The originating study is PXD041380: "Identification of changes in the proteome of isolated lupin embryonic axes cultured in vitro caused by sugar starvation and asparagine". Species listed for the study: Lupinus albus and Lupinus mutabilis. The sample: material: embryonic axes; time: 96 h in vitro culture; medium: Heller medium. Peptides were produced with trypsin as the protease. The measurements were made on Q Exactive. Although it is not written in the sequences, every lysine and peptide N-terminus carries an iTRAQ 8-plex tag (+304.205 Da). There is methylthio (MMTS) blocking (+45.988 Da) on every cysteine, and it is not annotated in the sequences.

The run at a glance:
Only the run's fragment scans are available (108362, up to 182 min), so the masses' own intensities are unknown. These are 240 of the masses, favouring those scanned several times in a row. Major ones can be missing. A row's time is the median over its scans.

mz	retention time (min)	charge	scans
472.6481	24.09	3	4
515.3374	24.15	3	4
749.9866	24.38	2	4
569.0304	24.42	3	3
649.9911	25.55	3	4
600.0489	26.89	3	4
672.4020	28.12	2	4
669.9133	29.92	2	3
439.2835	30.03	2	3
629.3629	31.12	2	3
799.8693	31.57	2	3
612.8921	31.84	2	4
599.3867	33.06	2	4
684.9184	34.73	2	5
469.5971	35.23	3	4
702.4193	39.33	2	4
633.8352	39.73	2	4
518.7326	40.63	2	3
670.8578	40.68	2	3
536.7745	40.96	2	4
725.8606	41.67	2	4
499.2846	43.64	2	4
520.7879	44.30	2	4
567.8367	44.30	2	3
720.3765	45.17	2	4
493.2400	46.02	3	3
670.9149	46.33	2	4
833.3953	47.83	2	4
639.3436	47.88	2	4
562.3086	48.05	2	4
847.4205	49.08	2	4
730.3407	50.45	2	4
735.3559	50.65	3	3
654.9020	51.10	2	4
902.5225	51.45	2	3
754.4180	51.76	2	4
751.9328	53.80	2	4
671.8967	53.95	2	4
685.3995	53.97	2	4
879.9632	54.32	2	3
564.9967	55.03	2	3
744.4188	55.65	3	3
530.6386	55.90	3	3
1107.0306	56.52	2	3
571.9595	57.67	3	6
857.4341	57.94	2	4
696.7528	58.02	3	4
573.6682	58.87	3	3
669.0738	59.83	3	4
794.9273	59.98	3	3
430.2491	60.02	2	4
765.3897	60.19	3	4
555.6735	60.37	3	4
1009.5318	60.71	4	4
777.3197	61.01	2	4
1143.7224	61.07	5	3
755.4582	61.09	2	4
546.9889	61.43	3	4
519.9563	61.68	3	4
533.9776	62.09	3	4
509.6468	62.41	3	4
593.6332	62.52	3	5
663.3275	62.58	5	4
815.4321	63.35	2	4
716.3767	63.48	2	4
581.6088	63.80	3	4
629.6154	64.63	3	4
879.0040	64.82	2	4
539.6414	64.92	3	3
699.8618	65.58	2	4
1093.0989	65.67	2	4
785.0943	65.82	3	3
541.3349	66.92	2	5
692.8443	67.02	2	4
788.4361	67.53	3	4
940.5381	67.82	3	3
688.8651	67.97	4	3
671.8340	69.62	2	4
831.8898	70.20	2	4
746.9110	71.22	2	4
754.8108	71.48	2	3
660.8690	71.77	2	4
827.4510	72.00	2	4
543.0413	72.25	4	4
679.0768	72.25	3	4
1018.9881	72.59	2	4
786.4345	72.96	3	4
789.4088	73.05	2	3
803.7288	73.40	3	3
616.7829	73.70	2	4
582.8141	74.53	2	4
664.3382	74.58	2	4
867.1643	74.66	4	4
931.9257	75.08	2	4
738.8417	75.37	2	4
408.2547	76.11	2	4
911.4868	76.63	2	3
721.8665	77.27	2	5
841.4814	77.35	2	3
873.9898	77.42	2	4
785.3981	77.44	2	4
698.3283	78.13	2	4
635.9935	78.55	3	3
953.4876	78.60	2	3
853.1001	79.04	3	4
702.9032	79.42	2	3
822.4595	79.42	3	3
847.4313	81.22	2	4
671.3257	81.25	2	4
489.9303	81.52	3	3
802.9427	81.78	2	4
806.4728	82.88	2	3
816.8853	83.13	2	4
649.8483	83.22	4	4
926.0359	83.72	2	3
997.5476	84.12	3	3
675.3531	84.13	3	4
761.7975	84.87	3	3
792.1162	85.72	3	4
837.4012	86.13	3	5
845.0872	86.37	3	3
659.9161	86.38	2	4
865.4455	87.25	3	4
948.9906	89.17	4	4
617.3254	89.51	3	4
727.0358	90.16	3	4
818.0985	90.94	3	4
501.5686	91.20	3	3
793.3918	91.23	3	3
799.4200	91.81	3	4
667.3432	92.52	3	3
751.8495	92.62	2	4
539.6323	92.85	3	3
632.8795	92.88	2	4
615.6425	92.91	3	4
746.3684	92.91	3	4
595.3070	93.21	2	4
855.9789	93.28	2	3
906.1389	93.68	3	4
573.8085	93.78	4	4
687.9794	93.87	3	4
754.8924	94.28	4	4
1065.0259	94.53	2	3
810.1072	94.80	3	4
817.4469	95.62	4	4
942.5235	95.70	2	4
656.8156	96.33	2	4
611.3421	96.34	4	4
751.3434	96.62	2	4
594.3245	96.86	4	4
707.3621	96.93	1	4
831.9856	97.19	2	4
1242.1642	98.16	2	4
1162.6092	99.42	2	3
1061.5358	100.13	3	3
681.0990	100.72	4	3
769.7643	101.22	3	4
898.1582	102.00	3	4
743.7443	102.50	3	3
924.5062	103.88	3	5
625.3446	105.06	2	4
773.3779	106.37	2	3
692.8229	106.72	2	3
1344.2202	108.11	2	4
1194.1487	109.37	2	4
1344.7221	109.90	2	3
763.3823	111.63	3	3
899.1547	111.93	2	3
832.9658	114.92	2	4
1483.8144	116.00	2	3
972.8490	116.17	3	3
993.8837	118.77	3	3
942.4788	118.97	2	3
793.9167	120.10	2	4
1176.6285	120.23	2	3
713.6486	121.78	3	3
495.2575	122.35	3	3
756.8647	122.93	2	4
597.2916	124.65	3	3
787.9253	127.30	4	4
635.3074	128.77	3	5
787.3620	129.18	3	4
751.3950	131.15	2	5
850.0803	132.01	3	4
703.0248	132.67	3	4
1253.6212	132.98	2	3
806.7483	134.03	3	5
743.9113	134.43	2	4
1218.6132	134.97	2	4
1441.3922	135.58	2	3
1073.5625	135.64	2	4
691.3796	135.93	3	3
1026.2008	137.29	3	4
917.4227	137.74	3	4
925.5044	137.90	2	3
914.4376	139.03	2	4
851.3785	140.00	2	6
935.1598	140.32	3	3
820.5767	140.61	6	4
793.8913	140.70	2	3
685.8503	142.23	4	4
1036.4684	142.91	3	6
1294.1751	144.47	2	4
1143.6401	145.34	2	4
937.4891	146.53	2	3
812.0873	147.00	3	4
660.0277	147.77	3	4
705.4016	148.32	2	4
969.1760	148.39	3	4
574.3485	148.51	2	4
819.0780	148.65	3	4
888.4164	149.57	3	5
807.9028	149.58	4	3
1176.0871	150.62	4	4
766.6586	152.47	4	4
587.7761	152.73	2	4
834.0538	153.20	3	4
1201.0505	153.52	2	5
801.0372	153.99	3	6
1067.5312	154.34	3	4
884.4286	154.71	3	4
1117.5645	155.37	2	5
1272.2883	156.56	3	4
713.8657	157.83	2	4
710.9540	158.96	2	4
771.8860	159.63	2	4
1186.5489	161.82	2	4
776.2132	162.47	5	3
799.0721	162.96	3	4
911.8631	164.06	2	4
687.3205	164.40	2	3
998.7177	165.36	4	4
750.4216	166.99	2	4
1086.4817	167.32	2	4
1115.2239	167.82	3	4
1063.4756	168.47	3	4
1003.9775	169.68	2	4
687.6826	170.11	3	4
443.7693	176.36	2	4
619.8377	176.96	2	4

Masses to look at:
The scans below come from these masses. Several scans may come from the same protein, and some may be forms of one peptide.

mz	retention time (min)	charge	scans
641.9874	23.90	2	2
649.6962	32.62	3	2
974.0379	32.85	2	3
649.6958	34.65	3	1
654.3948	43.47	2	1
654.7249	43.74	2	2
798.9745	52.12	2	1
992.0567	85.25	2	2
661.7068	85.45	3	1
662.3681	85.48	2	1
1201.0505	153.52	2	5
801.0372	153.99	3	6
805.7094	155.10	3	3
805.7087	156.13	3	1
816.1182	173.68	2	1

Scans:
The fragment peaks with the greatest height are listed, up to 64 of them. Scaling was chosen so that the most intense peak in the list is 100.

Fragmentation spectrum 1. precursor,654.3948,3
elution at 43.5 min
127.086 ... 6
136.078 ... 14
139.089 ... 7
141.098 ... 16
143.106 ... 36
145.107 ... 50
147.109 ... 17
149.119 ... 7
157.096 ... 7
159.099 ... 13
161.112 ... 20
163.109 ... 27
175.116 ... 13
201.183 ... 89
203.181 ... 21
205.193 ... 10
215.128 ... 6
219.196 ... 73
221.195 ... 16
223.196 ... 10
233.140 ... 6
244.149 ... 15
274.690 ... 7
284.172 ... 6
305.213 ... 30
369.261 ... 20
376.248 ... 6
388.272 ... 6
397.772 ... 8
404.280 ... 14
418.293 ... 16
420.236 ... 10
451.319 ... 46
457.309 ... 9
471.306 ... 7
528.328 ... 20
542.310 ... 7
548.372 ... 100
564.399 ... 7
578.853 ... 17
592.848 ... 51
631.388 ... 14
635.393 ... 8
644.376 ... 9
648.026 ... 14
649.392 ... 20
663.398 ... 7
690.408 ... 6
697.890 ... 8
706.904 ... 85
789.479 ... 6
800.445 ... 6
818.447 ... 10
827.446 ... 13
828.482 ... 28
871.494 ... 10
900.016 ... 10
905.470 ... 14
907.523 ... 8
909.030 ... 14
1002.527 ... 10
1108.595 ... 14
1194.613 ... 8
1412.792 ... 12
Possible identities:
  KGFNEIDPK picked at isotope +1, 0.99
Source protein: Cyanobacterial aminoacyl-tRNA synthetase CAAD domain-containing protein (LLUT_LOCUS12922, A0AAV1WST1, Lupinus luteus)
Annotation:
127.086 ... 6 ?
136.078 ... 14 ?
139.089 ... 7 ?
141.098 ... 16 ?
143.106 ... 36 ?
145.107 ... 50 ?
147.109 ... 17 ?
149.119 ... 7 ?
157.096 ... 7 ?
159.099 ... 13 ?
161.112 ... 20 ?
163.109 ... 27 ?
175.116 ... 13 ?
201.183 ... 89 ?
203.181 ... 21 ?
205.193 ... 10 ?
215.128 ... 6 ?
219.196 ... 73 ?
221.195 ... 16 ?
223.196 ... 10 ?
233.140 ... 6 ?
244.149 ... 15 ?
274.690 ... 7 y2^2
284.172 ... 6 ?
305.213 ... 30 cleaved tag
369.261 ... 20 b1^2
376.248 ... 6 ?
388.272 ... 6 ?
397.772 ... 8 b2^2
404.280 ... 14 ?
418.293 ... 16 ?
420.236 ... 10 ?
451.319 ... 46 y1
457.309 ... 9 ?
471.306 ... 7 b3^2
528.328 ... 20 b4^2
542.310 ... 7 ?
548.372 ... 100 y2
564.399 ... 7 ?
578.853 ... 17 ?
592.848 ... 51 b5^2
631.388 ... 14 ?
635.393 ... 8 ?
644.376 ... 9 ?
648.026 ... 14 ?
649.392 ... 20 b6^2
663.398 ... 7 y3
690.408 ... 6 ?
697.890 ... 8 ?
706.904 ... 85 b7^2
789.479 ... 6 ?
800.445 ... 6 ?
818.447 ... 10 ?
827.446 ... 13 ?
828.482 ... 28 ?
871.494 ... 10 ?
900.016 ... 10 ?
905.470 ... 14 ?
907.523 ... 8 ?
909.030 ... 14 ?
1002.527 ... 10 ?
1108.595 ... 14 ?
1194.613 ... 8 ?
1412.792 ... 12 b7

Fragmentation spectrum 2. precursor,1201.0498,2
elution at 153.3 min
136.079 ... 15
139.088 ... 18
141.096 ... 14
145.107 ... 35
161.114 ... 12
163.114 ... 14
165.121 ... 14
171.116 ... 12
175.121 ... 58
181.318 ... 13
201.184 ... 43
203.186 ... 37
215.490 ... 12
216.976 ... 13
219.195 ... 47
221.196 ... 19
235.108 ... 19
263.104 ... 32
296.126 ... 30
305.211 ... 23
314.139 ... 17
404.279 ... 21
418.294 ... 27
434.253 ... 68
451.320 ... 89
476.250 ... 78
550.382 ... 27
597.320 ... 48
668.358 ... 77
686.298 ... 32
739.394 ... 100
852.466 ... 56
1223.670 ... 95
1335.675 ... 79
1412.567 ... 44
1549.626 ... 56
Possible identities:
  EYAALHDCVEEISDSVDR, 0.90
Source protein: Putative pectinesterase (Lalb_Chr18g0048841, A0A6A5P3F0, Lupinus albus)
Annotation:
136.079 ... 15 immonium Y
139.088 ... 18 ?
141.096 ... 14 ?
145.107 ... 35 ?
161.114 ... 12 ?
163.114 ... 14 ?
165.121 ... 14 ?
171.116 ... 12 ?
175.121 ... 58 y1
181.318 ... 13 ?
201.184 ... 43 ?
203.186 ... 37 ?
215.490 ... 12 ?
216.976 ... 13 ?
219.195 ... 47 ?
221.196 ... 19 ?
235.108 ... 19 internal YA
263.104 ... 32 ?
296.126 ... 30 ?
305.211 ... 23 cleaved tag
314.139 ... 17 ?
404.279 ... 21 ?
418.294 ... 27 ?
434.253 ... 68 b1
451.320 ... 89 ?
476.250 ... 78 y4
550.382 ... 27 ?
597.320 ... 48 b2
668.358 ... 77 b3
686.298 ... 32 ?
739.394 ... 100 b4
852.466 ... 56 b5
1223.670 ... 95 ?
1335.675 ... 79 ?
1412.567 ... 44 y12
1549.626 ... 56 y13

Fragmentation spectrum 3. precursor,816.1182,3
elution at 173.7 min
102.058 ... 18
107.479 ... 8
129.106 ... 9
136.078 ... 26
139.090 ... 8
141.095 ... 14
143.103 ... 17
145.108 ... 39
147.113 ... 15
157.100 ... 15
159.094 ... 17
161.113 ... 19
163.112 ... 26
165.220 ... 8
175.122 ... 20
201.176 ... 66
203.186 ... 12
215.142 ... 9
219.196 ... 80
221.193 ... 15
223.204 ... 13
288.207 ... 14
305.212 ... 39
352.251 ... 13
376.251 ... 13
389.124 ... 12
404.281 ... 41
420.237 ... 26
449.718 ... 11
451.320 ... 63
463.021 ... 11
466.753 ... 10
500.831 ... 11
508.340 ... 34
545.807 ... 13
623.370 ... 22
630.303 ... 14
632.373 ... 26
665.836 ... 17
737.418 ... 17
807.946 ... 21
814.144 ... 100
Possible identities: unassigned

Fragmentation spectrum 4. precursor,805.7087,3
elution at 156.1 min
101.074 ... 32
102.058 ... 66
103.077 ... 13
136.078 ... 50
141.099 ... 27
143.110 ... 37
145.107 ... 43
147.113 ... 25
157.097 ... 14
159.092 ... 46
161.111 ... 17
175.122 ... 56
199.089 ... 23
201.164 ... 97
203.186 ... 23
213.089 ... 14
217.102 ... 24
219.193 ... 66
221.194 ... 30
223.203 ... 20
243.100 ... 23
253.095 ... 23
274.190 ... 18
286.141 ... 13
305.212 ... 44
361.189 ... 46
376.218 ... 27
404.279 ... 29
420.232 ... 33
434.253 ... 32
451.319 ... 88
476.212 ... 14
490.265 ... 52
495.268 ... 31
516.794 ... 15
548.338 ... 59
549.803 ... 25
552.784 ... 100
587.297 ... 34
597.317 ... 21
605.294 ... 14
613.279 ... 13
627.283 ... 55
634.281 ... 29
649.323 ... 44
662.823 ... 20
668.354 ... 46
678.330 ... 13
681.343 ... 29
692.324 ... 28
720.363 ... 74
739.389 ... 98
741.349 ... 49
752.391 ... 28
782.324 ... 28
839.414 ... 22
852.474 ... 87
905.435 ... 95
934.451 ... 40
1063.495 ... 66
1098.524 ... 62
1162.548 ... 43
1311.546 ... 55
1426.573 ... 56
Possible identities: no peptide assigned

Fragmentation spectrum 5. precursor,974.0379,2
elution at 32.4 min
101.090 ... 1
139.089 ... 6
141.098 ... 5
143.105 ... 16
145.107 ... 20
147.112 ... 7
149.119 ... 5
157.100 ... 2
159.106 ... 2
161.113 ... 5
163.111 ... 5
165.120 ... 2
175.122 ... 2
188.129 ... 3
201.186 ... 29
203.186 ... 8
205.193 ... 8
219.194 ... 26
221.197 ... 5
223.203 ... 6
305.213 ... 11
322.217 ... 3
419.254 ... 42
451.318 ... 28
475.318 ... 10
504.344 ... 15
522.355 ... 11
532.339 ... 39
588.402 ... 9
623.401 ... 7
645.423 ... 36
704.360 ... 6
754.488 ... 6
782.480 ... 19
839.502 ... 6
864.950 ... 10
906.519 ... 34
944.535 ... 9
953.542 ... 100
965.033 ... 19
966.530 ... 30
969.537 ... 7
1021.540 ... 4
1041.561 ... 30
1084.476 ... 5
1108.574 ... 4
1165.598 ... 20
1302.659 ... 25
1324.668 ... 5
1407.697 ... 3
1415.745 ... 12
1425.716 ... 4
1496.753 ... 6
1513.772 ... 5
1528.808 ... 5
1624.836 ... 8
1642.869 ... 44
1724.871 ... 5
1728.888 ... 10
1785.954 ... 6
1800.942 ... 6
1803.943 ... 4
Possible identities:
  NIIHGSDGPETAK, 0.99
Source protein: Nucleoside diphosphate kinase (Lalb_Chr05g0224151, A0A6A4QI23, Lupinus albus)
Annotation:
101.090 ... 1 ?
139.089 ... 6 ?
141.098 ... 5 ?
143.105 ... 16 ?
145.107 ... 20 ?
147.112 ... 7 ?
149.119 ... 5 ?
157.100 ... 2 ?
159.106 ... 2 ?
161.113 ... 5 ?
163.111 ... 5 ?
165.120 ... 2 ?
175.122 ... 2 ?
188.129 ... 3 ?
201.186 ... 29 ?
203.186 ... 8 ?
205.193 ... 8 ?
219.194 ... 26 ?
221.197 ... 5 ?
223.203 ... 6 ?
305.213 ... 11 cleaved tag
322.217 ... 3 ?
419.254 ... 42 b1
451.318 ... 28 y1
475.318 ... 10 ?
504.344 ... 15 a2
522.355 ... 11 y2
532.339 ... 39 b2
588.402 ... 9 ?
623.401 ... 7 y3
645.423 ... 36 b3
704.360 ... 6 b11-18^2
754.488 ... 6 a4
782.480 ... 19 b4
839.502 ... 6 b5
864.950 ... 10 ?
906.519 ... 34 y6
944.535 ... 9 ?
953.542 ... 100 ?
965.033 ... 19 parent-18^2
966.530 ... 30 ?
969.537 ... 7 ?
1021.540 ... 4 y7
1041.561 ... 30 b7
1084.476 ... 5 ?
1108.574 ... 4 y8
1165.598 ... 20 y9
1302.659 ... 25 y10
1324.668 ... 5 b10
1407.697 ... 3 b11-18
1415.745 ... 12 y11
1425.716 ... 4 b11
1496.753 ... 6 b12
1513.772 ... 5 ?
1528.808 ... 5 y12
1624.836 ... 8 ?
1642.869 ... 44 ?
1724.871 ... 5 ?
1728.888 ... 10 ?
1785.954 ... 6 ?
1800.942 ... 6 ?
1803.943 ... 4 ?

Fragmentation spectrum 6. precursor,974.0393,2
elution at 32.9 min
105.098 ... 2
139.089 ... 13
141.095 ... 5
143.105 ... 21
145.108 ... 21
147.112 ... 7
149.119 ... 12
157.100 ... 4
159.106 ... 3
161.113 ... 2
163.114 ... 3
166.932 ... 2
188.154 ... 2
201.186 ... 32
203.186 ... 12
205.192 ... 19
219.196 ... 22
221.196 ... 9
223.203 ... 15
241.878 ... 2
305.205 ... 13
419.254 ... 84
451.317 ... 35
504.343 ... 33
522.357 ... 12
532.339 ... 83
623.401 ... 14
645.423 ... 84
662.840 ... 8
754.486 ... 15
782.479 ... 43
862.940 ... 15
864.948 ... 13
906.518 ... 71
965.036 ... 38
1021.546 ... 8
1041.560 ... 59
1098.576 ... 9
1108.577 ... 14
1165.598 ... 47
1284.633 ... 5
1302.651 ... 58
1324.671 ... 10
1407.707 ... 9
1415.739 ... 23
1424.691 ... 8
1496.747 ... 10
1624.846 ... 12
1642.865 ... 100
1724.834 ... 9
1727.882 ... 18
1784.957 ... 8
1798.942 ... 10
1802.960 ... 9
The same precursor as scan 5. Shared peaks include that scan's y2, y3, y6, y7, y8, y9, y10 and y11.
Possible identities:
  NIIHGSDGPETAK, 0.99
Source protein: Nucleoside diphosphate kinase (Lalb_Chr05g0224151, A0A6A4QI23, Lupinus albus)
Annotation:
105.098 ... 2 ?
139.089 ... 13 ?
141.095 ... 5 ?
143.105 ... 21 ?
145.108 ... 21 ?
147.112 ... 7 ?
149.119 ... 12 ?
157.100 ... 4 ?
159.106 ... 3 ?
161.113 ... 2 ?
163.114 ... 3 ?
166.932 ... 2 ?
188.154 ... 2 ?
201.186 ... 32 ?
203.186 ... 12 ?
205.192 ... 19 ?
219.196 ... 22 ?
221.196 ... 9 ?
223.203 ... 15 ?
241.878 ... 2 ?
305.205 ... 13 ?
419.254 ... 84 b1
451.317 ... 35 y1
504.343 ... 33 a2
522.357 ... 12 y2
532.339 ... 83 b2
623.401 ... 14 y3
645.423 ... 84 b3
662.840 ... 8 b10^2
754.486 ... 15 a4
782.479 ... 43 b4
862.940 ... 15 ?
864.948 ... 13 ?
906.518 ... 71 y6
965.036 ... 38 parent-18^2
1021.546 ... 8 y7
1041.560 ... 59 b7
1098.576 ... 9 b8
1108.577 ... 14 y8
1165.598 ... 47 y9
1284.633 ... 5 ?
1302.651 ... 58 y10
1324.671 ... 10 b10
1407.707 ... 9 b11-18
1415.739 ... 23 y11
1424.691 ... 8 ?
1496.747 ... 10 b12
1624.846 ... 12 ?
1642.865 ... 100 ?
1724.834 ... 9 ?
1727.882 ... 18 ?
1784.957 ... 8 ?
1798.942 ... 10 ?
1802.960 ... 9 ?

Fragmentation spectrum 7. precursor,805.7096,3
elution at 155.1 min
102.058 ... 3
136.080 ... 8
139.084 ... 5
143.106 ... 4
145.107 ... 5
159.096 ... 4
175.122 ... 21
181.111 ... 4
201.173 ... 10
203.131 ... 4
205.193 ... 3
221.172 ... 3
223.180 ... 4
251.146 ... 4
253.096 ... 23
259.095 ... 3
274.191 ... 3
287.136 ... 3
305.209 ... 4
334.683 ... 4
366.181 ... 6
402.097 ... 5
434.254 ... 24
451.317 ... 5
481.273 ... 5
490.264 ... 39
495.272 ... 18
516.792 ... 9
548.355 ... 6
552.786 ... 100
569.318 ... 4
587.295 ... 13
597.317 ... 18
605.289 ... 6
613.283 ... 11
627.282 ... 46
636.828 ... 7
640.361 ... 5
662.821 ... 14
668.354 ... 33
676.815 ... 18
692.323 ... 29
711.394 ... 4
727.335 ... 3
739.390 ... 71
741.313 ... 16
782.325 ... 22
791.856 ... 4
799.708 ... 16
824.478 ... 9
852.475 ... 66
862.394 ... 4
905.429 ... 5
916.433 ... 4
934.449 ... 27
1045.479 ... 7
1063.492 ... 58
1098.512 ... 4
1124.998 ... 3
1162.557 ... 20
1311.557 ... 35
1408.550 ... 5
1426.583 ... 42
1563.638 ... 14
Possible identities: unassigned

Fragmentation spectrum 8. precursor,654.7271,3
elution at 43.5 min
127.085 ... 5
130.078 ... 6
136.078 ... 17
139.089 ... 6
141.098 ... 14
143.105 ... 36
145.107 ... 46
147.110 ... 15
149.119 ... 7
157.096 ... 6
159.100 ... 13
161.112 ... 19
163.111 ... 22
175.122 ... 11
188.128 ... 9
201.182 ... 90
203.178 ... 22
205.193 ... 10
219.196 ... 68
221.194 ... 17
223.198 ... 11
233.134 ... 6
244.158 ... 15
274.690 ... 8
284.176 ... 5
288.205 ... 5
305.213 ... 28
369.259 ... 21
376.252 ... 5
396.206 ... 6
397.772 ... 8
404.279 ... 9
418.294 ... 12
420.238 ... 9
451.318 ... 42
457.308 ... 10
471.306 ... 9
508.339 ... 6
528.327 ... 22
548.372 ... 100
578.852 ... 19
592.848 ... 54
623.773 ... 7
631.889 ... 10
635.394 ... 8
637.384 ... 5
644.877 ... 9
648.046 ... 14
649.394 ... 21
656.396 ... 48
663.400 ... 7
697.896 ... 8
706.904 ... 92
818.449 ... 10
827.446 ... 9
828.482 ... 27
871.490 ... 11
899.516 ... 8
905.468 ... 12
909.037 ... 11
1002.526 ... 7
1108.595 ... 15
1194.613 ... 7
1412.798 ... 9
Possible identities:
  KGFNEIDPK picked at isotope +2, 0.99
Source protein: Cyanobacterial aminoacyl-tRNA synthetase CAAD domain-containing protein (LLUT_LOCUS12922, A0AAV1WST1, Lupinus luteus)
Annotation:
127.085 ... 5 ?
130.078 ... 6 ?
136.078 ... 17 ?
139.089 ... 6 ?
141.098 ... 14 ?
143.105 ... 36 ?
145.107 ... 46 ?
147.110 ... 15 ?
149.119 ... 7 ?
157.096 ... 6 ?
159.100 ... 13 ?
161.112 ... 19 ?
163.111 ... 22 ?
175.122 ... 11 ?
188.128 ... 9 ?
201.182 ... 90 ?
203.178 ... 22 ?
205.193 ... 10 ?
219.196 ... 68 ?
221.194 ... 17 ?
223.198 ... 11 ?
233.134 ... 6 ?
244.158 ... 15 ?
274.690 ... 8 y2^2
284.176 ... 5 ?
288.205 ... 5 ?
305.213 ... 28 cleaved tag
369.259 ... 21 b1^2
376.252 ... 5 ?
396.206 ... 6 ?
397.772 ... 8 b2^2
404.279 ... 9 ?
418.294 ... 12 ?
420.238 ... 9 ?
451.318 ... 42 y1
457.308 ... 10 ?
471.306 ... 9 b3^2
508.339 ... 6 ?
528.327 ... 22 b4^2
548.372 ... 100 y2
578.852 ... 19 ?
592.848 ... 54 b5^2
623.773 ... 7 ?
631.889 ... 10 ?
635.394 ... 8 ?
637.384 ... 5 ?
644.877 ... 9 ?
648.046 ... 14 ?
649.394 ... 21 b6^2
656.396 ... 48 ?
663.400 ... 7 y3
697.896 ... 8 b7-18^2
706.904 ... 92 b7^2
818.449 ... 10 ?
827.446 ... 9 ?
828.482 ... 27 ?
871.490 ... 11 ?
899.516 ... 8 ?
905.468 ... 12 ?
909.037 ... 11 ?
1002.526 ... 7 ?
1108.595 ... 15 ?
1194.613 ... 7 ?
1412.798 ... 9 b7

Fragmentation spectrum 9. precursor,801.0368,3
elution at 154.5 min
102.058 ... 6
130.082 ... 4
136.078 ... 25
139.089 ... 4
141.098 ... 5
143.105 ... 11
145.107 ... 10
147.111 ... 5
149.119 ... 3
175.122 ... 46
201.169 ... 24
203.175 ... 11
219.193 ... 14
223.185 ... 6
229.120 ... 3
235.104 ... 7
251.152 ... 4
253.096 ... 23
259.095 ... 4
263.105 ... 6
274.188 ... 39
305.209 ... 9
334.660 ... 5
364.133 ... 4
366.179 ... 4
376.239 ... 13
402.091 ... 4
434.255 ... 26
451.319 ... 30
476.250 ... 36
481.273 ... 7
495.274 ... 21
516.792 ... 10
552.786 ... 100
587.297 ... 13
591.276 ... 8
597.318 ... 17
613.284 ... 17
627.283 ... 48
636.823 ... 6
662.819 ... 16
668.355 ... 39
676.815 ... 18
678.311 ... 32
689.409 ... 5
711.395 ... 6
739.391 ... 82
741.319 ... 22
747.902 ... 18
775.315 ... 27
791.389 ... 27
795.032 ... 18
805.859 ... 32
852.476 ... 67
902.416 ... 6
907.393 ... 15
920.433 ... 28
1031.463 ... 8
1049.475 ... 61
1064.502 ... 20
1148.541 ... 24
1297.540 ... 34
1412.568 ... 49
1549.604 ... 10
Same neutral mass as scan 2, at another charge. Shared peaks include that scan's b1, b2, b3, b4, b5, y4 and y12.
Possible identities:
  EYAALHDCVEEISDSVDR, 0.99
Source protein: Putative pectinesterase (Lalb_Chr18g0048841, A0A6A5P3F0, Lupinus albus)
Annotation:
102.058 ... 6 ?
130.082 ... 4 ?
136.078 ... 25 immonium Y
139.089 ... 4 ?
141.098 ... 5 ?
143.105 ... 11 ?
145.107 ... 10 ?
147.111 ... 5 ?
149.119 ... 3 ?
175.122 ... 46 ?
201.169 ... 24 ?
203.175 ... 11 ?
219.193 ... 14 ?
223.185 ... 6 ?
229.120 ... 3 internal VE
235.104 ... 7 ?
251.152 ... 4 internal LH
253.096 ... 23 internal HD
259.095 ... 4 ?
263.105 ... 6 ?
274.188 ... 39 ?
305.209 ... 9 ?
334.660 ... 5 ?
364.133 ... 4 ?
366.179 ... 4 internal LHD
376.239 ... 13 ?
402.091 ... 4 internal HDC
434.255 ... 26 b1
451.319 ... 30 ?
476.250 ... 36 y4
481.273 ... 7 ?
495.274 ... 21 b6^2
516.792 ... 10 ?
552.786 ... 100 b7^2
587.297 ... 13 ?
591.276 ... 8 y5
597.318 ... 17 b2
613.284 ... 17 ?
627.283 ... 48 b8^2
636.823 ... 6 ?
662.819 ... 16 ?
668.355 ... 39 b3
676.815 ... 18 b9^2
678.311 ... 32 y6
689.409 ... 5 ?
711.395 ... 6 a4
739.391 ... 82 b4
741.319 ... 22 ?
747.902 ... 18 ?
775.315 ... 27 y13^2
791.389 ... 27 y7
795.032 ... 18 parent-18^3
805.859 ... 32 b11^2
852.476 ... 67 b5
902.416 ... 6 y8-18
907.393 ... 15 ?
920.433 ... 28 y8
1031.463 ... 8 y9-18
1049.475 ... 61 y9
1064.502 ... 20 ?
1148.541 ... 24 y10
1297.540 ... 34 y11
1412.568 ... 49 y12
1549.604 ... 10 ?

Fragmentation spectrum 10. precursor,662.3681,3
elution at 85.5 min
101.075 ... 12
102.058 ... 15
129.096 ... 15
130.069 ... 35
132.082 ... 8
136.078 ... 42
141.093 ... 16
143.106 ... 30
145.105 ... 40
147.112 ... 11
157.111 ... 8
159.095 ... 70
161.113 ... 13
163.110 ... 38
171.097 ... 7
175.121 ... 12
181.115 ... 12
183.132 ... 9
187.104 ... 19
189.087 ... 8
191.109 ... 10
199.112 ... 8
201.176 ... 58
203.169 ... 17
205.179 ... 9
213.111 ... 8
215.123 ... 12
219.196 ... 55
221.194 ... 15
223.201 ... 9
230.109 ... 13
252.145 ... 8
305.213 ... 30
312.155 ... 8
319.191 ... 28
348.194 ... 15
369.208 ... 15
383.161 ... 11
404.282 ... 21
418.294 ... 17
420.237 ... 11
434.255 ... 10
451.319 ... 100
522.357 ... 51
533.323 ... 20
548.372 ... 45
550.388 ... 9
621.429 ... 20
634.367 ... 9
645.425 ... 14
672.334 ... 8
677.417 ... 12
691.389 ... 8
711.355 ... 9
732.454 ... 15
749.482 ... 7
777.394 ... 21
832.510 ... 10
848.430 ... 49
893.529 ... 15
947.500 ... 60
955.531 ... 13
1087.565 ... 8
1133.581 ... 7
Possible identities:
  VEEDAVWTQVAK picked at isotope +2, 0.90
Source protein: Clathrin heavy chain (Lalb_Chr17g0345211, A0A6A5LMR8, Lupinus albus)
Annotation:
101.075 ... 12 ?
102.058 ... 15 ?
129.096 ... 15 ?
130.069 ... 35 ?
132.082 ... 8 ?
136.078 ... 42 ?
141.093 ... 16 ?
143.106 ... 30 ?
145.105 ... 40 ?
147.112 ... 11 ?
157.111 ... 8 ?
159.095 ... 70 immonium W
161.113 ... 13 ?
163.110 ... 38 ?
171.097 ... 7 ?
175.121 ... 12 ?
181.115 ... 12 ?
183.132 ... 9 ?
187.104 ... 19 ?
189.087 ... 8 ?
191.109 ... 10 ?
199.112 ... 8 ?
201.176 ... 58 ?
203.169 ... 17 ?
205.179 ... 9 ?
213.111 ... 8 ?
215.123 ... 12 ?
219.196 ... 55 ?
221.194 ... 15 ?
223.201 ... 9 ?
230.109 ... 13 ?
252.145 ... 8 ?
305.213 ... 30 cleaved tag
312.155 ... 8 ?
319.191 ... 28 ?
348.194 ... 15 ?
369.208 ... 15 ?
383.161 ... 11 ?
404.282 ... 21 b1
418.294 ... 17 ?
420.237 ... 11 ?
434.255 ... 10 ?
451.319 ... 100 y1
522.357 ... 51 y2
533.323 ... 20 b2
548.372 ... 45 ?
550.388 ... 9 ?
621.429 ... 20 y3
634.367 ... 9 a3
645.425 ... 14 ?
672.334 ... 8 ?
677.417 ... 12 ?
691.389 ... 8 ?
711.355 ... 9 ?
732.454 ... 15 y4-17
749.482 ... 7 y4
777.394 ... 21 b4
832.510 ... 10 ?
848.430 ... 49 b5
893.529 ... 15 ?
947.500 ... 60 b6
955.531 ... 13 ?
1087.565 ... 8 ?
1133.581 ... 7 b7

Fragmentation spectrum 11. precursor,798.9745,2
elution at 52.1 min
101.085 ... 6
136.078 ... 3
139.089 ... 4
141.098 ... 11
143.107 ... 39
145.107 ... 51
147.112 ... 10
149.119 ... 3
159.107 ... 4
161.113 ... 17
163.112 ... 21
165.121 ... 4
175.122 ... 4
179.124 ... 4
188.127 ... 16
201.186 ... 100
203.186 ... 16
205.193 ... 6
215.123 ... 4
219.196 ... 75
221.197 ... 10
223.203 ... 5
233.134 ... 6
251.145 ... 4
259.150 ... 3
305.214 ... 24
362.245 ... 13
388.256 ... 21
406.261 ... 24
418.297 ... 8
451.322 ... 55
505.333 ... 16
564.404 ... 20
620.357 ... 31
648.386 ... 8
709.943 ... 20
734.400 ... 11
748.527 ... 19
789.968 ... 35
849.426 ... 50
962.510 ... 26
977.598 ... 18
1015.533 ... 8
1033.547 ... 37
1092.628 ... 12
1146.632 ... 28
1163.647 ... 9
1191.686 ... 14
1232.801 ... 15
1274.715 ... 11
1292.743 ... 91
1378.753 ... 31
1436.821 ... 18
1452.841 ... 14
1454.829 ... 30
Possible identities:
  TVDNDLALK, 0.99
Source protein: Clathrin heavy chain (Lalb_Chr17g0345211, A0A6A5LMR8, Lupinus albus)
Annotation:
101.085 ... 6 ?
136.078 ... 3 ?
139.089 ... 4 ?
141.098 ... 11 ?
143.107 ... 39 ?
145.107 ... 51 ?
147.112 ... 10 ?
149.119 ... 3 ?
159.107 ... 4 ?
161.113 ... 17 ?
163.112 ... 21 ?
165.121 ... 4 ?
175.122 ... 4 ?
179.124 ... 4 ?
188.127 ... 16 ?
201.186 ... 100 ?
203.186 ... 16 ?
205.193 ... 6 ?
215.123 ... 4 ?
219.196 ... 75 ?
221.197 ... 10 ?
223.203 ... 5 ?
233.134 ... 6 ?
251.145 ... 4 ?
259.150 ... 3 ?
305.214 ... 24 cleaved tag
362.245 ... 13 ?
388.256 ... 21 ?
406.261 ... 24 b1
418.297 ... 8 ?
451.322 ... 55 y1
505.333 ... 16 b2
564.404 ... 20 y2
620.357 ... 31 b3
648.386 ... 8 ?
709.943 ... 20 ?
734.400 ... 11 b4
748.527 ... 19 y4
789.968 ... 35 parent-18^2
849.426 ... 50 b5
962.510 ... 26 b6
977.598 ... 18 y6
1015.533 ... 8 b7-18
1033.547 ... 37 b7
1092.628 ... 12 y7
1146.632 ... 28 b8
1163.647 ... 9 ?
1191.686 ... 14 y8
1232.801 ... 15 ?
1274.715 ... 11 ?
1292.743 ... 91 ?
1378.753 ... 31 ?
1436.821 ... 18 ?
1452.841 ... 14 ?
1454.829 ... 30 ?

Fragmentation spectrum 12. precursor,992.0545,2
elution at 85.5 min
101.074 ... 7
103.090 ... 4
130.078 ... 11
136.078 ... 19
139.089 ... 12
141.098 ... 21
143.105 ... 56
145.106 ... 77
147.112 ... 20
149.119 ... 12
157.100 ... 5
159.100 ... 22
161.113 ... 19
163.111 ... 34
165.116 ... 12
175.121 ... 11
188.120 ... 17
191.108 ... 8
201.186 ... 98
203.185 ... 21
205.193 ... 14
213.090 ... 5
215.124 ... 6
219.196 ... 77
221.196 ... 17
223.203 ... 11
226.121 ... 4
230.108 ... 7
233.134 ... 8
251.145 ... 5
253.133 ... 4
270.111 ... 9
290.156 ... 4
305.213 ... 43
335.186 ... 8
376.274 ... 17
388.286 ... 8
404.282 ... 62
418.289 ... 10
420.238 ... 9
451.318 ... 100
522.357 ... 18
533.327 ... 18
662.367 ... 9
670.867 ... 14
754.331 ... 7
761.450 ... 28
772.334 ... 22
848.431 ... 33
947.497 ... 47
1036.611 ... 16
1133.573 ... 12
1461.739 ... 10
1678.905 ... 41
Possible identities:
  VEEDAVWTQVAK, 0.99
Source protein: Clathrin heavy chain (Lalb_Chr17g0345211, A0A6A5LMR8, Lupinus albus)
Annotation:
101.074 ... 7 ?
103.090 ... 4 ?
130.078 ... 11 ?
136.078 ... 19 ?
139.089 ... 12 ?
141.098 ... 21 ?
143.105 ... 56 ?
145.106 ... 77 ?
147.112 ... 20 ?
149.119 ... 12 ?
157.100 ... 5 ?
159.100 ... 22 ?
161.113 ... 19 ?
163.111 ... 34 ?
165.116 ... 12 ?
175.121 ... 11 ?
188.120 ... 17 ?
191.108 ... 8 ?
201.186 ... 98 ?
203.185 ... 21 ?
205.193 ... 14 ?
213.090 ... 5 ?
215.124 ... 6 ?
219.196 ... 77 ?
221.196 ... 17 ?
223.203 ... 11 ?
226.121 ... 4 ?
230.108 ... 7 ?
233.134 ... 8 ?
251.145 ... 5 ?
253.133 ... 4 ?
270.111 ... 9 ?
290.156 ... 4 ?
305.213 ... 43 cleaved tag
335.186 ... 8 ?
376.274 ... 17 ?
388.286 ... 8 ?
404.282 ... 62 b1
418.289 ... 10 ?
420.238 ... 9 ?
451.318 ... 100 y1
522.357 ... 18 y2
533.327 ... 18 b2
662.367 ... 9 b3
670.867 ... 14 ?
754.331 ... 7 ?
761.450 ... 28 ?
772.334 ... 22 ?
848.431 ... 33 b5
947.497 ... 47 b6
1036.611 ... 16 y6
1133.573 ... 12 b7
1461.739 ... 10 ?
1678.905 ... 41 ?

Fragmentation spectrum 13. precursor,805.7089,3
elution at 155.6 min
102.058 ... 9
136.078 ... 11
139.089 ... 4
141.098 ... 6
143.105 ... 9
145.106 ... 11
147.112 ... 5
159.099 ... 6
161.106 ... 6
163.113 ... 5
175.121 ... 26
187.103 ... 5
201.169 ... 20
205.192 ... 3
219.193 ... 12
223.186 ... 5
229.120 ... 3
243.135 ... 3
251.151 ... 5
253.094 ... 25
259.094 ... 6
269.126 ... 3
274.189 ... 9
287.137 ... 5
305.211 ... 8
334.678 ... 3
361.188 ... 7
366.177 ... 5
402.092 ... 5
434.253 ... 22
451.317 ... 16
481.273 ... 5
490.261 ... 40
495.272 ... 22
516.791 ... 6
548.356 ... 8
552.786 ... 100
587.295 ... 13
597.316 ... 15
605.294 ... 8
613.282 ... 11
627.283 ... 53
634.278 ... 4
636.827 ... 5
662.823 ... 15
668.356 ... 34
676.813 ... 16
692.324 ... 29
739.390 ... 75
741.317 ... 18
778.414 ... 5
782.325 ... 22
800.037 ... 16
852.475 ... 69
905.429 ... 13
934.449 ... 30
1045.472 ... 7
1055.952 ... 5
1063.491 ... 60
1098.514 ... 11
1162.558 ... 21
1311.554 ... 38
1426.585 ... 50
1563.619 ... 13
Possible identities: unassigned

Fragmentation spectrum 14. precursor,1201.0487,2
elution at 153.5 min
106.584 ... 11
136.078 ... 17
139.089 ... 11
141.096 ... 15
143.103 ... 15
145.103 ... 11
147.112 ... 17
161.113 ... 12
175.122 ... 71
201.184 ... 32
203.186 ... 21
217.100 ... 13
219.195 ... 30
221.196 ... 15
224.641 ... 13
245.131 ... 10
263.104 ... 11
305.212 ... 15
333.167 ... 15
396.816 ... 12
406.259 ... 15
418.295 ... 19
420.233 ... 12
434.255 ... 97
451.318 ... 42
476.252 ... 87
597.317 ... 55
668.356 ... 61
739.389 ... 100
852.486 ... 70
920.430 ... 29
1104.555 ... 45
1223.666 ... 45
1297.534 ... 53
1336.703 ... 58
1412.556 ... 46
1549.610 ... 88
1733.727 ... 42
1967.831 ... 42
Same precursor as scan 2 and at about the same time. The peaks in common include that scan's b2, b3, b4, b5, y1, y4, y12 and y13.
Possible identities:
  EYAALHDCVEEISDSVDR, 0.99
Source protein: Putative pectinesterase (Lalb_Chr18g0048841, A0A6A5P3F0, Lupinus albus)
Annotation:
106.584 ... 11 ?
136.078 ... 17 immonium Y
139.089 ... 11 ?
141.096 ... 15 ?
143.103 ... 15 ?
145.103 ... 11 ?
147.112 ... 17 ?
161.113 ... 12 ?
175.122 ... 71 y1
201.184 ... 32 ?
203.186 ... 21 ?
217.100 ... 13 ?
219.195 ... 30 ?
221.196 ... 15 ?
224.641 ... 13 ?
245.131 ... 10 ?
263.104 ... 11 ?
305.212 ... 15 cleaved tag
333.167 ... 15 ?
396.816 ... 12 ?
406.259 ... 15 a1
418.295 ... 19 ?
420.233 ... 12 ?
434.255 ... 97 b1
451.318 ... 42 ?
476.252 ... 87 y4
597.317 ... 55 b2
668.356 ... 61 b3
739.389 ... 100 b4
852.486 ... 70 b5
920.430 ... 29 y8
1104.555 ... 45 b7
1223.666 ... 45 ?
1297.534 ... 53 y11
1336.703 ... 58 ?
1412.556 ... 46 y12
1549.610 ... 88 y13
1733.727 ... 42 y15
1967.831 ... 42 y17

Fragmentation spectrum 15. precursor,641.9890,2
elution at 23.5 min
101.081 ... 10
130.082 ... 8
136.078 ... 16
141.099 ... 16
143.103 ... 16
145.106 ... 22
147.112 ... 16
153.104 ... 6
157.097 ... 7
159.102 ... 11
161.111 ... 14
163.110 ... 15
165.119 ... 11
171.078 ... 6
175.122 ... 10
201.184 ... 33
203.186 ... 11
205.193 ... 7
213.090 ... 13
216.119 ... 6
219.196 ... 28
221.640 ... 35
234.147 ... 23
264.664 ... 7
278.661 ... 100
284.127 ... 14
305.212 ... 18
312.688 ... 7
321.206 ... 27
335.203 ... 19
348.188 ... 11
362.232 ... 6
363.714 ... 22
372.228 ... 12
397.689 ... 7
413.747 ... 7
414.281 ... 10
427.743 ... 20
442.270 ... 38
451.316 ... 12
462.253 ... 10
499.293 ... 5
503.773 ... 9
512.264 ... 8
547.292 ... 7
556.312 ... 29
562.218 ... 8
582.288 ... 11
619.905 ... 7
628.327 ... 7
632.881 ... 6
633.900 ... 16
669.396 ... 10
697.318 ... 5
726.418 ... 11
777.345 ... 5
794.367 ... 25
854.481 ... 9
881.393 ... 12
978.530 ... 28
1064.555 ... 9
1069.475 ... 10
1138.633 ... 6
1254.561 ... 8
Possible identities: not identified

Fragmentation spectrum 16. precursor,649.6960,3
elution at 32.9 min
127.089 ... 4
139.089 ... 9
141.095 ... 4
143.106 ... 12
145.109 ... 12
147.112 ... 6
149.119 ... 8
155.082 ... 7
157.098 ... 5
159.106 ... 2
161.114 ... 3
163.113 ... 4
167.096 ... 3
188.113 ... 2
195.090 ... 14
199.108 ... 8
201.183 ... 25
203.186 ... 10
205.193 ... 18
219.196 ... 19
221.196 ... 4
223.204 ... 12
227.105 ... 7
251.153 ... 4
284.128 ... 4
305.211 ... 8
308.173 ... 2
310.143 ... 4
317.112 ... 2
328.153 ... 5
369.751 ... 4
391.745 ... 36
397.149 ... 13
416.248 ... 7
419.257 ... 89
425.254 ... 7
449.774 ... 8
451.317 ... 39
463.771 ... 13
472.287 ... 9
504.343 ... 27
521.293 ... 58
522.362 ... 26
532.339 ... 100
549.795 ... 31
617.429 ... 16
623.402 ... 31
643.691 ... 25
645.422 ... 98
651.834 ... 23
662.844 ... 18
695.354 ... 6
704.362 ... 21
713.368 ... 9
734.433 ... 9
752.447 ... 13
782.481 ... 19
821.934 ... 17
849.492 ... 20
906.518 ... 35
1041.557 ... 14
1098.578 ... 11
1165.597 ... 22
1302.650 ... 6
Same neutral mass as scan 6, in a different charge state and at about the same time. Shared peaks include scan 6's b8, b10^2, y1, y2, y3, y6, y9 and y10.
Possible identities:
  NIIHGSDGPETAK, 0.99
Source protein: Nucleoside diphosphate kinase (Lalb_Chr05g0224151, A0A6A4QI23, Lupinus albus)
Annotation:
127.089 ... 4 ?
139.089 ... 9 ?
141.095 ... 4 ?
143.106 ... 12 ?
145.109 ... 12 ?
147.112 ... 6 ?
149.119 ... 8 ?
155.082 ... 7 internal GP
157.098 ... 5 ?
159.106 ... 2 ?
161.114 ... 3 ?
163.113 ... 4 ?
167.096 ... 3 ?
188.113 ... 2 ?
195.090 ... 14 ?
199.108 ... 8 internal PE-28
201.183 ... 25 ?
203.186 ... 10 ?
205.193 ... 18 ?
219.196 ... 19 ?
221.196 ... 4 ?
223.204 ... 12 ?
227.105 ... 7 internal PE
251.153 ... 4 ?
284.128 ... 4 ?
305.211 ... 8 cleaved tag
308.173 ... 2 internal IHG
310.143 ... 4 ?
317.112 ... 2 ?
328.153 ... 5 ?
369.751 ... 4 ?
391.745 ... 36 b4^2
397.149 ... 13 internal HGSD
416.248 ... 7 y5-18^2
419.257 ... 89 b1
425.254 ... 7 y5^2
449.774 ... 8 ?
451.317 ... 39 y1
463.771 ... 13 b6^2
472.287 ... 9 ?
504.343 ... 27 a2
521.293 ... 58 b7^2
522.362 ... 26 y2
532.339 ... 100 b2
549.795 ... 31 b8^2
617.429 ... 16 a3
623.402 ... 31 y3
643.691 ... 25 parent-18^3
645.422 ... 98 b3
651.834 ... 23 y10^2
662.844 ... 18 b10^2
695.354 ... 6 ?
704.362 ... 21 b11-18^2
713.368 ... 9 b11^2
734.433 ... 9 y4-18
752.447 ... 13 y4
782.481 ... 19 b4
821.934 ... 17 ?
849.492 ... 20 y5
906.518 ... 35 y6
1041.557 ... 14 b7
1098.578 ... 11 b8
1165.597 ... 22 y9
1302.650 ... 6 y10

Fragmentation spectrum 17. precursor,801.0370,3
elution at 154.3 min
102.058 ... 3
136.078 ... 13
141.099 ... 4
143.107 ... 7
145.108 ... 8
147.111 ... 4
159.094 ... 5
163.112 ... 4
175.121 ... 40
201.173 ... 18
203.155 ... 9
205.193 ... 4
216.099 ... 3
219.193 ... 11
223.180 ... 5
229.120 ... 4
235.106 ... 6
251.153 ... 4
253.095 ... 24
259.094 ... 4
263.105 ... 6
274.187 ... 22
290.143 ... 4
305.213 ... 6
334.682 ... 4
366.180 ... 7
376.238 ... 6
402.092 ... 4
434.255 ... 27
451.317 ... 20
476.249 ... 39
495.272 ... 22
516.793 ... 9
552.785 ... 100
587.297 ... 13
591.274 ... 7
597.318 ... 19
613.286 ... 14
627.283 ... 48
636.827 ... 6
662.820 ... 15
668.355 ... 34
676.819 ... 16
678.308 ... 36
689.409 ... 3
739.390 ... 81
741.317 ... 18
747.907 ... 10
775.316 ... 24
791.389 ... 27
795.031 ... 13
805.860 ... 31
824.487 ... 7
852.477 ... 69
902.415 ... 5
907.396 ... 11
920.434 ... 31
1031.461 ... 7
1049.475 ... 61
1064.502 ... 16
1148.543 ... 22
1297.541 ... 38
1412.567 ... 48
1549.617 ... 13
The same precursor as scan 9 and at about the same time. Recurring here: that scan's y6, y7, y8, y9, y10, y11, y12 and y13^2.
Possible identities:
  EYAALHDCVEEISDSVDR, 0.99
Source protein: Putative pectinesterase (Lalb_Chr18g0048841, A0A6A5P3F0, Lupinus albus)
Annotation:
102.058 ... 3 ?
136.078 ... 13 immonium Y
141.099 ... 4 ?
143.107 ... 7 ?
145.108 ... 8 ?
147.111 ... 4 ?
159.094 ... 5 ?
163.112 ... 4 ?
175.121 ... 40 y1
201.173 ... 18 ?
203.155 ... 9 ?
205.193 ... 4 ?
216.099 ... 3 ?
219.193 ... 11 ?
223.180 ... 5 ?
229.120 ... 4 internal VE
235.106 ... 6 internal YA
251.153 ... 4 internal LH
253.095 ... 24 internal HD
259.094 ... 4 internal EE
263.105 ... 6 ?
274.187 ... 22 ?
290.143 ... 4 y2
305.213 ... 6 cleaved tag
334.682 ... 4 ?
366.180 ... 7 internal LHD
376.238 ... 6 ?
402.092 ... 4 internal HDC
434.255 ... 27 b1
451.317 ... 20 ?
476.249 ... 39 y4
495.272 ... 22 b6^2
516.793 ... 9 ?
552.785 ... 100 b7^2
587.297 ... 13 ?
591.274 ... 7 y5
597.318 ... 19 b2
613.286 ... 14 ?
627.283 ... 48 b8^2
636.827 ... 6 ?
662.820 ... 15 ?
668.355 ... 34 b3
676.819 ... 16 b9^2
678.308 ... 36 y6
689.409 ... 3 ?
739.390 ... 81 b4
741.317 ... 18 ?
747.907 ... 10 ?
775.316 ... 24 y13^2
791.389 ... 27 y7
795.031 ... 13 parent-18^3
805.860 ... 31 b11^2
824.487 ... 7 a5
852.477 ... 69 b5
902.415 ... 5 y8-18
907.396 ... 11 ?
920.434 ... 31 y8
1031.461 ... 7 y9-18
1049.475 ... 61 y9
1064.502 ... 16 ?
1148.543 ... 22 y10
1297.541 ... 38 y11
1412.567 ... 48 y12
1549.617 ... 13 y13

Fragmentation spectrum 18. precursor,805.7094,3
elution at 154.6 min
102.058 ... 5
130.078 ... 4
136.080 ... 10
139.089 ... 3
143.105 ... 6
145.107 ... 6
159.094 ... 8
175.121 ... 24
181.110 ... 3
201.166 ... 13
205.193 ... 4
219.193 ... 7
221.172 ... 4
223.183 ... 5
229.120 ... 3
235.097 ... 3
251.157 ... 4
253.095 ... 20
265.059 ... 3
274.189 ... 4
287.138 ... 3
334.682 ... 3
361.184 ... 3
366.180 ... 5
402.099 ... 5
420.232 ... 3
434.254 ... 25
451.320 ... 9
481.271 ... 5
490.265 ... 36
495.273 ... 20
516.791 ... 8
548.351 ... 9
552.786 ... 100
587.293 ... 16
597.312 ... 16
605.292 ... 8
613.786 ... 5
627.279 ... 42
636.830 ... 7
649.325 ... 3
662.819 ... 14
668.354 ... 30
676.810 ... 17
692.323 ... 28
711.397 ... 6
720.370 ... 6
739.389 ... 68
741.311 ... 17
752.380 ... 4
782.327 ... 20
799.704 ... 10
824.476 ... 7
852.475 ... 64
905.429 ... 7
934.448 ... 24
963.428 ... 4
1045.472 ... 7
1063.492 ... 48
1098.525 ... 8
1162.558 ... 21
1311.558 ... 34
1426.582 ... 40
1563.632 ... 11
Possible identities: no peptide assigned

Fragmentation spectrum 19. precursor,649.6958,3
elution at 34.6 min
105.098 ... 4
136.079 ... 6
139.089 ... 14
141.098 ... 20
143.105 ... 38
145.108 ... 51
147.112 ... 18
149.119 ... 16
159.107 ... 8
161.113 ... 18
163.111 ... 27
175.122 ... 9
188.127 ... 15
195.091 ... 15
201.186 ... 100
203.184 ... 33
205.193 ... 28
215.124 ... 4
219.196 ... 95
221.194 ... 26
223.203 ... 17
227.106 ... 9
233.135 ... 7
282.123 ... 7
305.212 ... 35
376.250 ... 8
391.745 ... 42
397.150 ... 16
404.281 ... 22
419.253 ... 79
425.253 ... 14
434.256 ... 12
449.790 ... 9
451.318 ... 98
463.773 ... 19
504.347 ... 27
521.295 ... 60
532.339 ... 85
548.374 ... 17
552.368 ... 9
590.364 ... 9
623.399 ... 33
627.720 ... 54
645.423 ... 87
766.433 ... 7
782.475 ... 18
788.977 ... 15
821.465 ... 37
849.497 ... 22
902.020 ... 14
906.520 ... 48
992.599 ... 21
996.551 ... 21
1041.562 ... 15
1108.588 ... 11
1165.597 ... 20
The same precursor as scan 16, but 2 min later. Shared peaks include scan 16's b6^2, b7, y1, y3, y5, y5^2, y6 and y9.
Possible identities:
  NIIHGSDGPETAK, 0.99
Source protein: Nucleoside diphosphate kinase (Lalb_Chr05g0224151, A0A6A4QI23, Lupinus albus)
Annotation:
105.098 ... 4 ?
136.079 ... 6 ?
139.089 ... 14 ?
141.098 ... 20 ?
143.105 ... 38 ?
145.108 ... 51 ?
147.112 ... 18 ?
149.119 ... 16 ?
159.107 ... 8 ?
161.113 ... 18 ?
163.111 ... 27 ?
175.122 ... 9 ?
188.127 ... 15 ?
195.091 ... 15 ?
201.186 ... 100 ?
203.184 ... 33 ?
205.193 ... 28 ?
215.124 ... 4 ?
219.196 ... 95 ?
221.194 ... 26 ?
223.203 ... 17 ?
227.106 ... 9 ?
233.135 ... 7 ?
282.123 ... 7 ?
305.212 ... 35 cleaved tag
376.250 ... 8 ?
391.745 ... 42 b4^2
397.150 ... 16 internal HGSD
404.281 ... 22 ?
419.253 ... 79 b1
425.253 ... 14 y5^2
434.256 ... 12 ?
449.790 ... 9 ?
451.318 ... 98 y1
463.773 ... 19 b6^2
504.347 ... 27 a2
521.295 ... 60 ?
532.339 ... 85 b2
548.374 ... 17 ?
552.368 ... 9 ?
590.364 ... 9 ?
623.399 ... 33 y3
627.720 ... 54 ?
645.423 ... 87 b3
766.433 ... 7 ?
782.475 ... 18 b4
788.977 ... 15 ?
821.465 ... 37 ?
849.497 ... 22 y5
902.020 ... 14 ?
906.520 ... 48 y6
992.599 ... 21 ?
996.551 ... 21 ?
1041.562 ... 15 b7
1108.588 ... 11 y8
1165.597 ... 20 y9

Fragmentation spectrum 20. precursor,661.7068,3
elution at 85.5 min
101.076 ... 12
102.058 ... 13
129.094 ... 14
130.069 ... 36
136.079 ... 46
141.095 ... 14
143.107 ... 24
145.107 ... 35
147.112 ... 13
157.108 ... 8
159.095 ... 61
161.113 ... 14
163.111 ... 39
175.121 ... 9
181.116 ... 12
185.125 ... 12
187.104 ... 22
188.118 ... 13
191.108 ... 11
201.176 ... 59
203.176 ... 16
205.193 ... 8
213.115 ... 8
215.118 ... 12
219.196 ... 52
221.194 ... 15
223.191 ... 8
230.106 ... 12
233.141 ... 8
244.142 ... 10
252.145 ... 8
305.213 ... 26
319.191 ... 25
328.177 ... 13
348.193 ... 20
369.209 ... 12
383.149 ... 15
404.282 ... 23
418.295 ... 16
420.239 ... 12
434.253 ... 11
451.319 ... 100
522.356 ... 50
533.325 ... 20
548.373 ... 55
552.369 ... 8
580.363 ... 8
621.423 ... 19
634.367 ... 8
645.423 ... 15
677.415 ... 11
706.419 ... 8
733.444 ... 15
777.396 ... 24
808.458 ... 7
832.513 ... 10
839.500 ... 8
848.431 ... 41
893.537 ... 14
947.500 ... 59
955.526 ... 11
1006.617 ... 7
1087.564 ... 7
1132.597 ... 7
Same neutral mass as scan 12, in a different charge state and at about the same time. The peaks in common include scan 12's b1, b2, b5, b6, y1 and y2.
Possible identities:
  VEEDAVWTQVAK, 0.99
Source protein: Clathrin heavy chain (Lalb_Chr17g0345211, A0A6A5LMR8, Lupinus albus)
Annotation:
101.076 ... 12 ?
102.058 ... 13 ?
129.094 ... 14 ?
130.069 ... 36 ?
136.079 ... 46 ?
141.095 ... 14 ?
143.107 ... 24 ?
145.107 ... 35 ?
147.112 ... 13 ?
157.108 ... 8 ?
159.095 ... 61 immonium W
161.113 ... 14 ?
163.111 ... 39 ?
175.121 ... 9 ?
181.116 ... 12 ?
185.125 ... 12 ?
187.104 ... 22 ?
188.118 ... 13 ?
191.108 ... 11 ?
201.176 ... 59 ?
203.176 ... 16 ?
205.193 ... 8 ?
213.115 ... 8 ?
215.118 ... 12 ?
219.196 ... 52 ?
221.194 ... 15 ?
223.191 ... 8 ?
230.106 ... 12 ?
233.141 ... 8 ?
244.142 ... 10 ?
252.145 ... 8 ?
305.213 ... 26 cleaved tag
319.191 ... 25 ?
328.177 ... 13 ?
348.193 ... 20 ?
369.209 ... 12 ?
383.149 ... 15 ?
404.282 ... 23 b1
418.295 ... 16 ?
420.239 ... 12 ?
434.253 ... 11 ?
451.319 ... 100 y1
522.356 ... 50 y2
533.325 ... 20 b2
548.373 ... 55 ?
552.369 ... 8 ?
580.363 ... 8 ?
621.423 ... 19 y3
634.367 ... 8 a3
645.423 ... 15 ?
677.415 ... 11 ?
706.419 ... 8 ?
733.444 ... 15 ?
777.396 ... 24 b4
808.458 ... 7 ?
832.513 ... 10 y5-18
839.500 ... 8 ?
848.431 ... 41 b5
893.537 ... 14 ?
947.500 ... 59 b6
955.526 ... 11 ?
1006.617 ... 7 ?
1087.564 ... 7 ?
1132.597 ... 7 ?

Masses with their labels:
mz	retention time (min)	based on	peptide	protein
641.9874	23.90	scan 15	unlabelled	-
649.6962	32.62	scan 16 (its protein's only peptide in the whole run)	NIIHGSDGPETAK	Nucleoside diphosphate kinase (A0A6A4QI23) (rests on one peptide)
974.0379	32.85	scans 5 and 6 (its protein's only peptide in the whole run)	NIIHGSDGPETAK	Nucleoside diphosphate kinase (A0A6A4QI23) (rests on one peptide)
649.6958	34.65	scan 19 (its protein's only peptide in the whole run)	NIIHGSDGPETAK	Nucleoside diphosphate kinase (A0A6A4QI23) (rests on one peptide)
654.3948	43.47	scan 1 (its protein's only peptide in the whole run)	KGFNEIDPK picked at isotope +1	Cyanobacterial aminoacyl-tRNA synthetase CAAD domain-containing protein (A0AAV1WST1) (rests on one peptide)
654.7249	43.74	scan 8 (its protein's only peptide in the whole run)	KGFNEIDPK picked at isotope +2	Cyanobacterial aminoacyl-tRNA synthetase CAAD domain-containing protein (A0AAV1WST1) (rests on one peptide)
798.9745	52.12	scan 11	TVDNDLALK	Clathrin heavy chain (A0A6A5LMR8)
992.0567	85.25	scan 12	VEEDAVWTQVAK	Clathrin heavy chain (A0A6A5LMR8)
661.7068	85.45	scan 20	VEEDAVWTQVAK	Clathrin heavy chain (A0A6A5LMR8)
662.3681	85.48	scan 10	VEEDAVWTQVAK picked at isotope +2	Clathrin heavy chain (A0A6A5LMR8)
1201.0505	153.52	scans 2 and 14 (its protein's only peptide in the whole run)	EYAALHDCVEEISDSVDR	Putative pectinesterase (A0A6A5P3F0) (rests on one peptide)
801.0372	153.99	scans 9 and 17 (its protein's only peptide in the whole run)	EYAALHDCVEEISDSVDR	Putative pectinesterase (A0A6A5P3F0) (rests on one peptide)
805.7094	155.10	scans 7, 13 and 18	unlabelled	-
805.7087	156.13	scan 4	unlabelled	-
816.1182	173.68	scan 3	unlabelled	-

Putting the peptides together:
- Scans 10, 11, 12 and 20: 2 peptides of Clathrin heavy chain (Lalb_Chr17g0345211, A0A6A5LMR8, Lupinus albus). These scans cover residues 481-489 and 1115-1126 of its 1703 residues.